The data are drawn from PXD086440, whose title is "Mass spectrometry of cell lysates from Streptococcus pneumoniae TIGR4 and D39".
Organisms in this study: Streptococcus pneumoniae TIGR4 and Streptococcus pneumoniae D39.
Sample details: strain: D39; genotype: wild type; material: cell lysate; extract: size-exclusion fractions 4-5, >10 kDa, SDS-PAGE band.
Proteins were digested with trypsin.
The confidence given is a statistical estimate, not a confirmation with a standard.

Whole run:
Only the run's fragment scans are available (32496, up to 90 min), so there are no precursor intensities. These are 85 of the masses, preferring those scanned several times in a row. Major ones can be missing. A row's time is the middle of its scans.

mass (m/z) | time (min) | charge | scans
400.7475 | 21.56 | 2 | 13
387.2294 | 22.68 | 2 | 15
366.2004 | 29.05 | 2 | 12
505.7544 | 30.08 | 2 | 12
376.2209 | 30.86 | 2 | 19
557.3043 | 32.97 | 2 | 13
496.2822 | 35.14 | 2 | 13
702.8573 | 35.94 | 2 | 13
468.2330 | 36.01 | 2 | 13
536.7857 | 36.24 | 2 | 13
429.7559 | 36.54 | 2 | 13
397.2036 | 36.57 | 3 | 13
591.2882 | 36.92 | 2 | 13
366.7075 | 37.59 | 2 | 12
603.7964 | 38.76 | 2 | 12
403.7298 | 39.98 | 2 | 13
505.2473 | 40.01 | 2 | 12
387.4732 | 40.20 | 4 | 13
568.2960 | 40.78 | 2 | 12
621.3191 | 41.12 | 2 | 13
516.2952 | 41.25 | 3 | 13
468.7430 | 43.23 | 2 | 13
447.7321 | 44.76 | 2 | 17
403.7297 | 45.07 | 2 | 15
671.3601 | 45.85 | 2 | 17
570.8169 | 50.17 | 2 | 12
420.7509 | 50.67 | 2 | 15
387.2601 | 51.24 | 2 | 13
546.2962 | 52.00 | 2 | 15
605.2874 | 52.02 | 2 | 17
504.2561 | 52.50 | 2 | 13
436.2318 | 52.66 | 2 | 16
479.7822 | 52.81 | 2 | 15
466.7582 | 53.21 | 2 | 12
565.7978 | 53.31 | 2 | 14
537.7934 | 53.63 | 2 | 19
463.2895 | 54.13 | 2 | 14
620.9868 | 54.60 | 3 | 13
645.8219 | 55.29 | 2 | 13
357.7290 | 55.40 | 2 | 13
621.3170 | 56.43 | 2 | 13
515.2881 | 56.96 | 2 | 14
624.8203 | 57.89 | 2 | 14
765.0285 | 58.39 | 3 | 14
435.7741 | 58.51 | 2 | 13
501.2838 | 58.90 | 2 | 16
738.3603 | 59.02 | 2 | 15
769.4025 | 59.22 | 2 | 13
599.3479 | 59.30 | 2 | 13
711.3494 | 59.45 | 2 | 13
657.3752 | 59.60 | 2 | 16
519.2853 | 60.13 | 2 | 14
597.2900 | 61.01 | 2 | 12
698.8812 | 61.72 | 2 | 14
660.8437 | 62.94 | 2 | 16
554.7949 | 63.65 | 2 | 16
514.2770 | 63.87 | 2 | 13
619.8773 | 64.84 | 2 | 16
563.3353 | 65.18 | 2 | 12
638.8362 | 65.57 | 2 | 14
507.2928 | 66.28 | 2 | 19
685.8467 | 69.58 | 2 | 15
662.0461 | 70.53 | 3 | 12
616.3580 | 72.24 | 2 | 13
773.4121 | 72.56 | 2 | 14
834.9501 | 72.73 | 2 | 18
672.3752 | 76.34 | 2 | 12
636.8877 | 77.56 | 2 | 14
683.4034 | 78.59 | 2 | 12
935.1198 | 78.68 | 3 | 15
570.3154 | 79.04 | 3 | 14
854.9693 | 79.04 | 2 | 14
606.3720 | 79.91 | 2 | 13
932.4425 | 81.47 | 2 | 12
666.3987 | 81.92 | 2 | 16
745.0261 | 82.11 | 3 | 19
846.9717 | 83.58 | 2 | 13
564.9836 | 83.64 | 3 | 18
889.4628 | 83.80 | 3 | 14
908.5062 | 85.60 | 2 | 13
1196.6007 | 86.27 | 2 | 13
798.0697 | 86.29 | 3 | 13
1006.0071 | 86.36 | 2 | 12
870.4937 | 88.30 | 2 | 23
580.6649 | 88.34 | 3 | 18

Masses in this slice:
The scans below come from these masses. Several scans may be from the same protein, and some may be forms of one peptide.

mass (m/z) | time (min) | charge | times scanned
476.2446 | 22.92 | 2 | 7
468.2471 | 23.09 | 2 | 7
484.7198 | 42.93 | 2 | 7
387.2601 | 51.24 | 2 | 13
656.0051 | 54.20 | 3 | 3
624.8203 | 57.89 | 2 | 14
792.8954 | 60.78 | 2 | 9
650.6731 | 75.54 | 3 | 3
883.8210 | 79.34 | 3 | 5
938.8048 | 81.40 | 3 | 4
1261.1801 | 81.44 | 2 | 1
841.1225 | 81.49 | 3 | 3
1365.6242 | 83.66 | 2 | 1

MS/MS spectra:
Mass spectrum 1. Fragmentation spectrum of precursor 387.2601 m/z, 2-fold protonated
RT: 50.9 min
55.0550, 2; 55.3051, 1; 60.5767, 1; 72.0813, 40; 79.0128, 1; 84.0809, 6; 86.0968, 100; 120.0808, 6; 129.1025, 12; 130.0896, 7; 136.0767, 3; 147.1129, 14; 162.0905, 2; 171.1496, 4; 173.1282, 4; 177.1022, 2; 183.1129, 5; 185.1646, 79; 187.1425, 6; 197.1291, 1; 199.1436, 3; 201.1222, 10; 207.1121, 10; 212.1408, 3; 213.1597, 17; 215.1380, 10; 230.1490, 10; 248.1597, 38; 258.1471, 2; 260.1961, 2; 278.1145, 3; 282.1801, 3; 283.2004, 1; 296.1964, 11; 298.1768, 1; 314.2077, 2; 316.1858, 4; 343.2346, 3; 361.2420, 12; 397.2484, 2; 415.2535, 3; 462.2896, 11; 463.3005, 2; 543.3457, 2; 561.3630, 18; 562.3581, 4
What each peak is:
| m/z | ion |
|---|---|
| 147.1129 | y1 +K |
| 248.1597 | y2 +T |
| 361.2420 | y3 +L |
| 462.2896 | y4 +T |
| 561.3630 | y5 +V |
| 213.1597 | b2 +LV |
| 129.1025 | y1-H2O |
| 230.1490 | y2-H2O |
| 343.2346 | y3-H2O |
| 543.3457 | y5-H2O |
| 185.1646 | a2 |
| 171.1496 | VV-CO internal |
| 173.1282 | VT-CO internal |
| 183.1129 | VT-H2O internal |
| 187.1425 | TL-CO internal |
| 197.1291 | TL-H2O internal |
| 199.1436 | VV internal |
| 201.1222 | VT internal |
| 215.1380 | TL internal |
| 296.1964 | VTL-H2O internal |
| 298.1768 | TLT-H2O internal |
| 314.2077 | VTL internal |
| 316.1858 | TLT internal |
| 415.2535 | VTLT internal |
| 72.0813 | imm(V) |
| 84.0809 | imm(K-NH3) |
| 86.0968 | imm(L/I) |
Suggested sequence: LVVTLTK (prob. 85%)

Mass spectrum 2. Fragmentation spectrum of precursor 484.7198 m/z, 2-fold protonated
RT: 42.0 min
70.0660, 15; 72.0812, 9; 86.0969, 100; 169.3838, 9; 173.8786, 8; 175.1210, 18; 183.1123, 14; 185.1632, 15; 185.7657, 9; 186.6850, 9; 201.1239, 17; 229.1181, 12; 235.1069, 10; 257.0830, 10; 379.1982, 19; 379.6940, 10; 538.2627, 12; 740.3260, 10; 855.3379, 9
What each peak is:
| m/z | ion |
|---|---|
| 175.1210 | y1 +R |
| 538.2627 | y4 +SFE |
| 740.3260 | y6 +SD |
| 855.3379 | y7 +D |
| 229.1181 | b2 +LD |
| 201.1239 | a2 |
| 235.1069 | SF internal |
| 86.0969 | imm(L/I) |
Suggested sequence: LDSDSFER (prob. 99%)

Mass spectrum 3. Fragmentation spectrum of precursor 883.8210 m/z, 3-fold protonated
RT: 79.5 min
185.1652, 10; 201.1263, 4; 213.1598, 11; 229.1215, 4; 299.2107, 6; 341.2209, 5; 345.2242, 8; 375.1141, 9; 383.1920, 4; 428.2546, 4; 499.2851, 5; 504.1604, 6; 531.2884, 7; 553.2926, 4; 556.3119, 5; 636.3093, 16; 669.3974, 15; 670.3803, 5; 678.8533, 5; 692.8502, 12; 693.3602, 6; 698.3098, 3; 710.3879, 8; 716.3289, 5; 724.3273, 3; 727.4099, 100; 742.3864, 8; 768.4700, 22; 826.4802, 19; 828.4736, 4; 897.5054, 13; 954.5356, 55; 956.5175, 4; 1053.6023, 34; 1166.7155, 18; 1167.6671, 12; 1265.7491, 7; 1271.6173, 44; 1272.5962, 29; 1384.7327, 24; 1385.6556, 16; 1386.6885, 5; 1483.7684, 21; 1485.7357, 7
What each peak is:
| m/z | ion |
|---|---|
| 345.2242 | y3 +AVR |
| 531.2884 | y5 +GE |
| 727.4099 | y7 +PV |
| 826.4802 | y8 +V |
| 954.5356 | y10 +AG |
| 1053.6023 | y11 +V |
| 1265.7491 | y13 +VI |
| 299.2107 | b3 +KAV |
| 428.2546 | b4 +E |
| 499.2851 | b5 +A |
| 556.3119 | b6 +G |
| 669.3974 | b7 +L |
| 768.4700 | b8 +V |
| 897.5054 | b9 +E |
| 1271.6173 | b13 |
| 636.3093 | b13^2+ |
| 692.8502 | b14^2+ +I |
| 1483.7684 | b15 +V |
| 742.3864 | b15^2+ |
| 229.1215 | y4-NH3^2+ |
| 710.3879 | y7-NH3 |
| 185.1652 | LV-CO internal |
| 213.1598 | LV internal |
| 341.2209 | AGLV internal |
| 375.1141 | SGDD internal |
| 383.1920 | PVGE internal |
Suggested sequence: KAVEAGLVESGDDIVIVAGVPVGEAVR (prob. 99%)

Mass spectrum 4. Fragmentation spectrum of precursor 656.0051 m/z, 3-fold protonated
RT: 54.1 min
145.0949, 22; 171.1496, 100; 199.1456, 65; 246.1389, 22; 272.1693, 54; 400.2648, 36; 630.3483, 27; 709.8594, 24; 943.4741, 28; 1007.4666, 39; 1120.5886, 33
What each peak is:
| m/z | ion |
|---|---|
| 272.1693 | y2 +PR |
| 400.2648 | y3 +K |
| 630.3483 | y5 +TE |
| 1007.4666 | y8 +ETM[+15.9949] |
| 1120.5886 | y9 +L |
| 199.1456 | b2 +VV |
| 943.4741 | y8-CH4SO |
| 171.1496 | a2 |
Suggested sequence: VVITATNM[+15.9949]LETM[+15.9949]TEKPR (prob. 90%)

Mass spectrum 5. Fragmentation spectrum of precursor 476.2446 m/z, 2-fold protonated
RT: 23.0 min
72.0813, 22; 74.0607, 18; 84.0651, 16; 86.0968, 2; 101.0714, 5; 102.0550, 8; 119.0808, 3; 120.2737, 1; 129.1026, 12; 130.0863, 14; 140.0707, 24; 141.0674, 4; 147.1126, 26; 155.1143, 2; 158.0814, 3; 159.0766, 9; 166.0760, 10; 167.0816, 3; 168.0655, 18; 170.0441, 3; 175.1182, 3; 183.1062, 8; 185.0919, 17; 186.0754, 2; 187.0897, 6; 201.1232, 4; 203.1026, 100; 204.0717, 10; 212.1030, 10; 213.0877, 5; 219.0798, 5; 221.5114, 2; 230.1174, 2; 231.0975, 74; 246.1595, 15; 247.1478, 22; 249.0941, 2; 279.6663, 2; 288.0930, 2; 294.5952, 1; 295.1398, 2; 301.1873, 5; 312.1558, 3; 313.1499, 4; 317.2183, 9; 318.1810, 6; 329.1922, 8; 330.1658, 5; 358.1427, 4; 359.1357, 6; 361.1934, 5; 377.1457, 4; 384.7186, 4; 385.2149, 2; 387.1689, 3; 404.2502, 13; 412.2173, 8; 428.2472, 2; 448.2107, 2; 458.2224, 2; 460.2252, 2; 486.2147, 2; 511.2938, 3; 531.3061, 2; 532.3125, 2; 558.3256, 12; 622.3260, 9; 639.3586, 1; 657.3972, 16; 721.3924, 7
What each peak is:
| m/z | ion |
|---|---|
| 147.1126 | y1 +K |
| 317.2183 | y3 +AV |
| 404.2502 | y4 +S |
| 622.3260 | y6 +M[+15.9949]A |
| 721.3924 | y7 +V |
| 231.0975 | b2 +TE |
| 330.1658 | b3 +V |
| 129.1026 | y1-H2O |
| 130.0863 | y1-NH3 |
| 558.3256 | y6-CH4SO |
| 657.3972 | y7-CH4SO |
| 213.0877 | b2-H2O |
| 312.1558 | b3-H2O |
| 74.0607 | a1 |
| 203.1026 | a2 |
| 141.0674 | AS-H2O internal |
| 159.0766 | AS internal |
| 219.0798 | M[+15.9949]A internal |
| 377.1457 | M[+15.9949]ASA internal |
| 72.0813 | imm(V) |
| 102.0550 | imm(E) |
Suggested sequence: TEVM[+15.9949]ASAVK (prob. 99%)

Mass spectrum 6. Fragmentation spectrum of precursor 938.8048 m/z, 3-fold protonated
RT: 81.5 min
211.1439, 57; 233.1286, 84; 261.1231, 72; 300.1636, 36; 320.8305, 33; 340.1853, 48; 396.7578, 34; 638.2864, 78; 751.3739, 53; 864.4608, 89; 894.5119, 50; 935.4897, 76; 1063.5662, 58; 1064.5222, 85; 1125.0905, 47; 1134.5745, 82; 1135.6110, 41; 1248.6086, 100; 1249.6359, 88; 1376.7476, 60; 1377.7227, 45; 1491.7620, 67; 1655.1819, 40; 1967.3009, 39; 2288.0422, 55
What each peak is:
| m/z | ion |
|---|---|
| 638.2864 | y5 |
| 751.3739 | y6 +L |
| 864.4608 | y7 +L |
| 935.4897 | y8 +A |
| 1063.5662 | y9 +Q |
| 1134.5745 | y10 +A |
| 1248.6086 | y11 +N |
| 1376.7476 | y12 +K |
| 1491.7620 | y13 +D |
| 261.1231 | b2 +YP |
| 233.1286 | a2 |
| 211.1439 | PL internal |
| 340.1853 | PLE internal |
Suggested sequence: YPLESVTTM[+15.9949]ATIDKNAQALLNEYGR (prob. 90%)

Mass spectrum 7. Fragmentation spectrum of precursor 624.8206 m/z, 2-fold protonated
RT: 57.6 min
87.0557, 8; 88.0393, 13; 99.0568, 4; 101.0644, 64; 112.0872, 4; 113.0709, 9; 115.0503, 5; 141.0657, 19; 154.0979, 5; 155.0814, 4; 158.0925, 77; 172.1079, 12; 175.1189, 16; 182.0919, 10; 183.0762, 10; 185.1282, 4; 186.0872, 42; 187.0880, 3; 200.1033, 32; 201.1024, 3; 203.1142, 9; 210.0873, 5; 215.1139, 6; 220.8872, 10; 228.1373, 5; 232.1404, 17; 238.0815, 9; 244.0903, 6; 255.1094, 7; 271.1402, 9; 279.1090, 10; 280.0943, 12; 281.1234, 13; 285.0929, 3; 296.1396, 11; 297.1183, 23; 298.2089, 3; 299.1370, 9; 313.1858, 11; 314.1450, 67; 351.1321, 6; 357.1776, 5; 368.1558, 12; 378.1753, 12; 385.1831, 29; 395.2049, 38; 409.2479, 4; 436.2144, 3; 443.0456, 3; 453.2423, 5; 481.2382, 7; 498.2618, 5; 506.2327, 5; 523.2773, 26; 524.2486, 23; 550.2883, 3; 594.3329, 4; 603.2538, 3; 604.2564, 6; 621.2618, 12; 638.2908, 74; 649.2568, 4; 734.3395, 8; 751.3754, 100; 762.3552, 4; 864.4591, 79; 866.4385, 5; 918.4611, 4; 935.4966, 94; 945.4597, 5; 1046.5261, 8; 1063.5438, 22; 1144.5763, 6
Against scan 6, this peptide measures about 1565.77 Da lighter. The peaks in common include scan 6's y5, y6, y7, y8 and y9.
What each peak is:
| m/z | ion |
|---|---|
| 175.1189 | y1 +R |
| 232.1404 | y2 +G |
| 395.2049 | y3 +Y |
| 524.2486 | y4 +E |
| 638.2908 | y5 +N |
| 751.3754 | y6 +L |
| 864.4591 | y7 +L |
| 935.4966 | y8 +A |
| 1063.5438 | y9 +Q |
| 186.0872 | b2 +NA |
| 314.1450 | b3 +Q |
| 385.1831 | b4 +A |
| 498.2618 | b5 +L |
| 215.1139 | y2-NH3 |
| 378.1753 | y3-NH3 |
| 506.2327 | y4-H2O |
| 621.2618 | y5-NH3 |
| 734.3395 | y6-NH3 |
| 918.4611 | y8-NH3 |
| 1046.5261 | y9-NH3 |
| 523.2773 | y9-H2O^2+ |
| 296.1396 | b3-H2O |
| 297.1183 | b3-NH3 |
| 368.1558 | b4-NH3 |
| 481.2382 | b5-NH3 |
| 594.3329 | b6-NH3 |
| 87.0557 | a1 |
| 158.0925 | a2 |
| 172.1079 | AQ-CO internal |
| 185.1282 | AL internal |
| 200.1033 | AQ internal |
| 271.1402 | AQA internal |
| 313.1858 | QAL internal |
| 357.1776 | LNE internal |
| 112.0872 | imm(R-NH3) |
Suggested sequence: NAQALLNEYGR (prob. 99%)

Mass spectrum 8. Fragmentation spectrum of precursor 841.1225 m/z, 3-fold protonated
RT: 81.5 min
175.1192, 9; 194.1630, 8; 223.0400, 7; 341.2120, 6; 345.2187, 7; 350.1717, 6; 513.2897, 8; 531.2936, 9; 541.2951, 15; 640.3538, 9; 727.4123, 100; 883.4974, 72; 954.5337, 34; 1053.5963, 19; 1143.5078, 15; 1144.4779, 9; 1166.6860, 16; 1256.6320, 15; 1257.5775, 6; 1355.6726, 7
Compared with scan 3, this peptide measures about 128.10 Da lighter. Shared peaks include scan 3's y3, y5, y7, y10 and y11. Shifted by that mass: that scan's b7 to 541.2951 (b6 here), b13 to 1143.5078 (b12 here), b15 to 1355.6726 (b14 here).
What each peak is:
| m/z | ion |
|---|---|
| 175.1192 | y1 +R |
| 345.2187 | y3 +AV |
| 531.2936 | y5 +GE |
| 727.4123 | y7 +PV |
| 883.4974 | y9 +GV |
| 954.5337 | y10 +A |
| 1053.5963 | y11 +V |
| 1166.6860 | y12 +I |
| 541.2951 | b6 |
| 640.3538 | b7 +V |
| 1143.5078 | b12 |
| 1355.6726 | b14 +IV |
Suggested sequence: AVEAGLVESGDDIVIVAGVPVGEAVR (prob. 90%)

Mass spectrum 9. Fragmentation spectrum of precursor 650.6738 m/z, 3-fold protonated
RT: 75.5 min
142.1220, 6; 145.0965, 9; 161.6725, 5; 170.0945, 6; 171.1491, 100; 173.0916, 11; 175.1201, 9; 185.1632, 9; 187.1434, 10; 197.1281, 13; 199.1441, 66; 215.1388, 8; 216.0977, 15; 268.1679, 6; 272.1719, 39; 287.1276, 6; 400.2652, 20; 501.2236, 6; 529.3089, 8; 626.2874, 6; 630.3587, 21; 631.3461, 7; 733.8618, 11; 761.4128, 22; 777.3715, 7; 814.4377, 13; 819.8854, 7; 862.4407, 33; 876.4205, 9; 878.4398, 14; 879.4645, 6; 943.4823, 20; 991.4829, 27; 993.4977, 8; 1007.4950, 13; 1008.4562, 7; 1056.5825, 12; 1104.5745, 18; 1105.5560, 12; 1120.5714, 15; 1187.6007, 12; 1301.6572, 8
Relative to scan 4, the neutral mass is about 15.99 Da lighter. Recurring here: that scan's b2, y2, y3 and y5. Shifted by that mass: that scan's y8 to 991.4829, y9 to 1104.5745.
What each peak is:
| m/z | ion |
|---|---|
| 175.1201 | y1 +R |
| 272.1719 | y2 +P |
| 400.2652 | y3 +K |
| 529.3089 | y4 +E |
| 630.3587 | y5 +T |
| 862.4407 | y7 +TM |
| 991.4829 | y8 +E |
| 1104.5745 | y9 +L |
| 733.8618 | y12^2+ +TNM[+15.9949] |
| 819.8854 | y14^2+ +TA |
| 876.4205 | y15^2+ +I |
| 199.1441 | b2 +VV |
| 1187.6007 | y10-CH4SO |
| 1301.6572 | y11-CH4SO |
| 171.1491 | a2 |
| 145.0965 | TA-CO internal |
| 173.0916 | TA internal |
| 187.1434 | IT-CO internal |
| 197.1281 | IT-H2O internal |
| 215.1388 | IT internal |
| 216.0977 | TN internal |
Suggested sequence: VVITATNM[+15.9949]LETMTEKPR (prob. 65%); alternatively VVITATNMLETM[+15.9949]TEKPR (prob. 30%)

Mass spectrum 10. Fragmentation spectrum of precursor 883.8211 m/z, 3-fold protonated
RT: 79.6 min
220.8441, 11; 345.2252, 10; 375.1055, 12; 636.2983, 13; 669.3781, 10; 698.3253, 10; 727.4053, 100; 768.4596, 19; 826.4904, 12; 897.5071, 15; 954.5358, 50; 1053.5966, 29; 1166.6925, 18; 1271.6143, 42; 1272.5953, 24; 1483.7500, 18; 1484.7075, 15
The same precursor as scan 3 and at about the same time. The peaks in common include scan 3's b13, b13^2+, b15, y3, y7, y8, y10 and y11.
What each peak is:
| m/z | ion |
|---|---|
| 345.2252 | y3 +AVR |
| 727.4053 | y7 |
| 826.4904 | y8 +V |
| 954.5358 | y10 +AG |
| 1053.5966 | y11 +V |
| 1166.6925 | y12 +I |
| 768.4596 | b8 |
| 897.5071 | b9 +E |
| 1271.6143 | b13 |
| 636.2983 | b13^2+ |
| 1483.7500 | b15 +IV |
Suggested sequence: KAVEAGLVESGDDIVIVAGVPVGEAVR (prob. 90%)

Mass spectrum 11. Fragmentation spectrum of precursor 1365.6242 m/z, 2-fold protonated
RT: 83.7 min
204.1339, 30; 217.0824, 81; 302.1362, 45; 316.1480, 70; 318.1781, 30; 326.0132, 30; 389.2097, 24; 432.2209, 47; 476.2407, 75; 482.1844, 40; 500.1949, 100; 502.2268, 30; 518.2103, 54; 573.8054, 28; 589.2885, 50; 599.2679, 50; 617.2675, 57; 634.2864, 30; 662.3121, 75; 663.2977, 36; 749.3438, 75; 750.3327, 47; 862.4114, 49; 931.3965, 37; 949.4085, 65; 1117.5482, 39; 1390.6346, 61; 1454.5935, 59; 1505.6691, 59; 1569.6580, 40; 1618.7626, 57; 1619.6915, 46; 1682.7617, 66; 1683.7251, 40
What each peak is:
| m/z | ion |
|---|---|
| 204.1339 | y2 +GK |
| 318.1781 | y3 +N |
| 389.2097 | y4 +A |
| 476.2407 | y5 +S |
| 662.3121 | y7 +GE |
| 749.3438 | y8 +S |
| 862.4114 | y9 +L |
| 1569.6580 | y16 |
| 1682.7617 | y17 +I |
| 217.0824 | b2 +SE |
| 316.1480 | b3 +V |
| 518.2103 | b5 +SD |
| 617.2675 | b6 +V |
| 949.4085 | b9 +FNA |
| 1117.5482 | y12-CH4SO |
| 1390.6346 | y15-CH4SO |
| 1505.6691 | y16-CH4SO |
| 500.1949 | b5-H2O |
| 599.2679 | b6-H2O |
| 432.2209 | VFNA internal |
Suggested sequence: SEVSDVFNAVIDGTDATM[+15.9949]LSGESANGK (prob. 99%)

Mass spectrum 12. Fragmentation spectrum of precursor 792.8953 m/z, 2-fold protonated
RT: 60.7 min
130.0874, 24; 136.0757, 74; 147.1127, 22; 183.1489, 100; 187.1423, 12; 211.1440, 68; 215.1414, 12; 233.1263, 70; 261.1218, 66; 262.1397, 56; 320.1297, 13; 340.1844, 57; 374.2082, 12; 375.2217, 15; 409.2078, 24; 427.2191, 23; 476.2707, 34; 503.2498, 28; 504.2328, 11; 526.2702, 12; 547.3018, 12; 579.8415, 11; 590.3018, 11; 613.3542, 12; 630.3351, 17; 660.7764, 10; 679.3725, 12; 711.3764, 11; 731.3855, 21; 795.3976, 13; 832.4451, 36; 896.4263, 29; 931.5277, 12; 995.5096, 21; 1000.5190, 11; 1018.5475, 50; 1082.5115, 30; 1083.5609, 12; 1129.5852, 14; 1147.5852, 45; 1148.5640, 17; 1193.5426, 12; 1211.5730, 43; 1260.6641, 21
What each peak is:
| m/z | ion |
|---|---|
| 147.1127 | y1 +K |
| 262.1397 | y2 +D |
| 375.2217 | y3 +I |
| 476.2707 | y4 +T |
| 547.3018 | y5 +A |
| 795.3976 | y7 +TM[+15.9949] |
| 896.4263 | y8 +T |
| 995.5096 | y9 +V |
| 1211.5730 | y11 +ES |
| 711.3764 | y13^2+ +PL |
| 261.1218 | b2 +YP |
| 374.2082 | b3 +L |
| 503.2498 | b4 +E |
| 130.0874 | y1-NH3 |
| 832.4451 | y8-CH4SO |
| 1018.5475 | y10-CH4SO |
| 1147.5852 | y11-CH4SO |
| 1260.6641 | y12-CH4SO |
| 233.1263 | a2 |
| 183.1489 | PL-CO internal |
| 211.1440 | PL internal |
| 320.1297 | TM[+15.9949]A internal |
| 340.1844 | PLE internal |
| 427.2191 | PLES internal |
| 136.0757 | imm(Y) |
Suggested sequence: YPLESVTTM[+15.9949]ATIDK (prob. 99%)

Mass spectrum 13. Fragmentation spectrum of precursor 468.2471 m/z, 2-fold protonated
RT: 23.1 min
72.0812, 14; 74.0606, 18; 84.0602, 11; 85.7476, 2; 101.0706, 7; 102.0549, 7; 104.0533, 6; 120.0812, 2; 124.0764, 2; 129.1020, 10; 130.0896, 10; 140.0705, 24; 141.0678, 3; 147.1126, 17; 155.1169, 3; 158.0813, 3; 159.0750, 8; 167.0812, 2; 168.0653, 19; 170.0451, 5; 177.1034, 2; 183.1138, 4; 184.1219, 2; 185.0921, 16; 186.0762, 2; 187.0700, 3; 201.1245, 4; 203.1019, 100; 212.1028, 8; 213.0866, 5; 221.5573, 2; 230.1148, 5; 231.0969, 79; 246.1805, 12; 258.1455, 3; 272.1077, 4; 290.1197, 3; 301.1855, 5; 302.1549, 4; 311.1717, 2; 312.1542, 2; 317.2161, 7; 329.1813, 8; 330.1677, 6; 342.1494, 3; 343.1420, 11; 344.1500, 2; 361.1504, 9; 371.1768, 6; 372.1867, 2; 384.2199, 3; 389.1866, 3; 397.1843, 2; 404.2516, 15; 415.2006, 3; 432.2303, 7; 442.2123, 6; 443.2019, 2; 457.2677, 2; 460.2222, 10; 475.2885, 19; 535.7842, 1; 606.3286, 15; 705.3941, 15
Compared with scan 5, the neutral mass is about 16.00 Da lighter. Recurring here: scan 5's b2, b3, y1, y3 and y4. Moved by the same mass: that scan's y6 to 606.3286, y7 to 705.3941.
What each peak is:
| m/z | ion |
|---|---|
| 147.1126 | y1 +K |
| 246.1805 | y2 +V |
| 317.2161 | y3 +A |
| 404.2516 | y4 +S |
| 475.2885 | y5 +A |
| 606.3286 | y6 +M |
| 705.3941 | y7 +V |
| 231.0969 | b2 +TE |
| 330.1677 | b3 +V |
| 129.1020 | y1-H2O |
| 213.0866 | b2-H2O |
| 312.1542 | b3-H2O |
| 443.2019 | b4-H2O |
| 74.0606 | a1 |
| 203.1019 | a2 |
| 159.0750 | AS internal |
| 212.1028 | ASA-H2O internal |
| 230.1148 | ASA internal |
| 258.1455 | SAV internal |
| 302.1549 | VMA internal |
| 329.1813 | ASAV internal |
| 361.1504 | MASA internal |
| 389.1866 | VMAS internal |
| 72.0812 | imm(V) |
| 102.0549 | imm(E) |
| 104.0533 | imm(M) |
Suggested sequence: TEVMASAVK (prob. 99%)

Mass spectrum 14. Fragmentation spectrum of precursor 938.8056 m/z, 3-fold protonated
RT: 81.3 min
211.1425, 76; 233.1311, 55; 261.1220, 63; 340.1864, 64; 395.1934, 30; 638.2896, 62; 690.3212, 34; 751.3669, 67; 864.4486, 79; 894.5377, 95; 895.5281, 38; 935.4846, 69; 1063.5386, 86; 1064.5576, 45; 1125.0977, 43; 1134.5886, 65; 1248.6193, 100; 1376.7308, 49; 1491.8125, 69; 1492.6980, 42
The same precursor as scan 6 and at about the same time. Shared peaks include that scan's b2, y5, y6, y7, y8, y10, y11 and y12.
What each peak is:
| m/z | ion |
|---|---|
| 395.1934 | y3 +YGR |
| 638.2896 | y5 +NE |
| 751.3669 | y6 +L |
| 864.4486 | y7 +L |
| 935.4846 | y8 +A |
| 1063.5386 | y9 +Q |
| 1134.5886 | y10 +A |
| 1248.6193 | y11 +N |
| 1376.7308 | y12 +K |
| 261.1220 | b2 +YP |
| 233.1311 | a2 |
| 211.1425 | PL internal |
| 340.1864 | PLE internal |
Suggested sequence: YPLESVTTM[+15.9949]ATIDKNAQALLNEYGR (prob. 90%)

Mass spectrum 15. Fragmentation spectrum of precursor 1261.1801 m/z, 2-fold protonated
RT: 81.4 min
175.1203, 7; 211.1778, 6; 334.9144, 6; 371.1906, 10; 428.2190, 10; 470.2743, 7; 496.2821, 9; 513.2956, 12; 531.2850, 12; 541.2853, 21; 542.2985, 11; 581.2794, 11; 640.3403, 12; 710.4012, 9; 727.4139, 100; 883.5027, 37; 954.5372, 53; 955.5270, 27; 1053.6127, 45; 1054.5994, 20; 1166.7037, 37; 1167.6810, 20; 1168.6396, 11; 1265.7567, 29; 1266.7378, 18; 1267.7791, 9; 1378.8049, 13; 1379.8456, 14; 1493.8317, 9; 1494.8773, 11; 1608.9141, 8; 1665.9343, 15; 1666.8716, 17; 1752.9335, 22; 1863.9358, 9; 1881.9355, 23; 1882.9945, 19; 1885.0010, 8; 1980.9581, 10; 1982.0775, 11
Same neutral mass as scan 8, at another charge and at about the same time. Shared peaks include that scan's y1, y5, y7, y9, y10, y11 and y12.
What each peak is:
| m/z | ion |
|---|---|
| 175.1203 | y1 +R |
| 531.2850 | y5 |
| 727.4139 | y7 +PV |
| 883.5027 | y9 +GV |
| 954.5372 | y10 +A |
| 1053.6127 | y11 +V |
| 1166.7037 | y12 +I |
| 1265.7567 | y13 +V |
| 1608.9141 | y16 +DDI |
| 1665.9343 | y17 +G |
| 1752.9335 | y18 +S |
| 371.1906 | b4 |
| 428.2190 | b5 +G |
| 710.4012 | y7-NH3 |
Suggested sequence: AVEAGLVESGDDIVIVAGVPVGEAVR (prob. 99%)

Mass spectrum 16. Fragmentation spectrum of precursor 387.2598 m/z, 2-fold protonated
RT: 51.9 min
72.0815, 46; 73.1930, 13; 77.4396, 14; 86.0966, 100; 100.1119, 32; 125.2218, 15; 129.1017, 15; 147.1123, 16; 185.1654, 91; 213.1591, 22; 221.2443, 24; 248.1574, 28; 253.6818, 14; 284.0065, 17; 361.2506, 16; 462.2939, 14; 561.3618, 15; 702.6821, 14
Same precursor as scan 1. The peaks in common include that scan's b2, y1, y2, y3, y4 and y5.
What each peak is:
| m/z | ion |
|---|---|
| 147.1123 | y1 +K |
| 248.1574 | y2 +T |
| 361.2506 | y3 +L |
| 462.2939 | y4 +T |
| 561.3618 | y5 +V |
| 213.1591 | b2 +LV |
| 129.1017 | y1-H2O |
| 185.1654 | a2 |
| 72.0815 | imm(V) |
| 86.0966 | imm(L/I) |
Suggested sequence: LVVTLTK (prob. 90%)

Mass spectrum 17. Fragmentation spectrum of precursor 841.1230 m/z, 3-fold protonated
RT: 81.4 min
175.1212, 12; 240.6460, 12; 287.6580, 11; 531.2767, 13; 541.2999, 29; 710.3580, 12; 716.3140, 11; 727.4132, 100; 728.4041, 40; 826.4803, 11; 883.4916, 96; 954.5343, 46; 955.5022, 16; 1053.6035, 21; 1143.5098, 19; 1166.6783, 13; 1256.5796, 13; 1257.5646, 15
Same precursor as scan 8 and at about the same time. Recurring here: that scan's b6, b12, y1, y7, y9, y10, y11 and y12.
What each peak is:
| m/z | ion |
|---|---|
| 175.1212 | y1 +R |
| 727.4132 | y7 |
| 826.4803 | y8 +V |
| 883.4916 | y9 +G |
| 954.5343 | y10 +A |
| 1053.6035 | y11 +V |
| 1166.6783 | y12 +I |
| 541.2999 | b6 |
| 1143.5098 | b12 |
| 1256.5796 | b13 +I |
Suggested sequence: AVEAGLVESGDDIVIVAGVPVGEAVR (prob. 90%)

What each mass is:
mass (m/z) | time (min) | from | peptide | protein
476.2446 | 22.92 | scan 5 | TEVM[+15.9949]ASAVK | pyk
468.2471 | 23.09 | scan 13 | TEVMASAVK | pyk
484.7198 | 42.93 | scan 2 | LDSDSFER | pyk
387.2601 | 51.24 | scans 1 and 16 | LVVTLTK | pyk
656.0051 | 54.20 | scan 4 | VVITATNM[+15.9949]LETM[+15.9949]TEKPR | pyk
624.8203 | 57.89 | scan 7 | NAQALLNEYGR | pyk
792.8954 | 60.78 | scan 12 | YPLESVTTM[+15.9949]ATIDK | pyk
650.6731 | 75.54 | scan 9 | VVITATNM[+15.9949]LETMTEKPR (site uncertain) | pyk
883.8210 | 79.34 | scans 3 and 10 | KAVEAGLVESGDDIVIVAGVPVGEAVR | pyk
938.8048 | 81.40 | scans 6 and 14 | YPLESVTTM[+15.9949]ATIDKNAQALLNEYGR | pyk
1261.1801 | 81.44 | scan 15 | AVEAGLVESGDDIVIVAGVPVGEAVR | pyk
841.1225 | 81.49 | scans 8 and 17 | AVEAGLVESGDDIVIVAGVPVGEAVR | pyk
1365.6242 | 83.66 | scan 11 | SEVSDVFNAVIDGTDATM[+15.9949]LSGESANGK | pyk

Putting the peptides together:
- Scans 1, 2, 3, 4, 5, 6, 7, 8, 9, 10, 11, 12, 13, 14, 15, 16 and 17: 10 peptides of Pyruvate kinase (pyk, A0A0H2ZQE0). These scans cover residues 301-317, 321-380, 384-392, 402-408 and 465-491 of its 501 residues.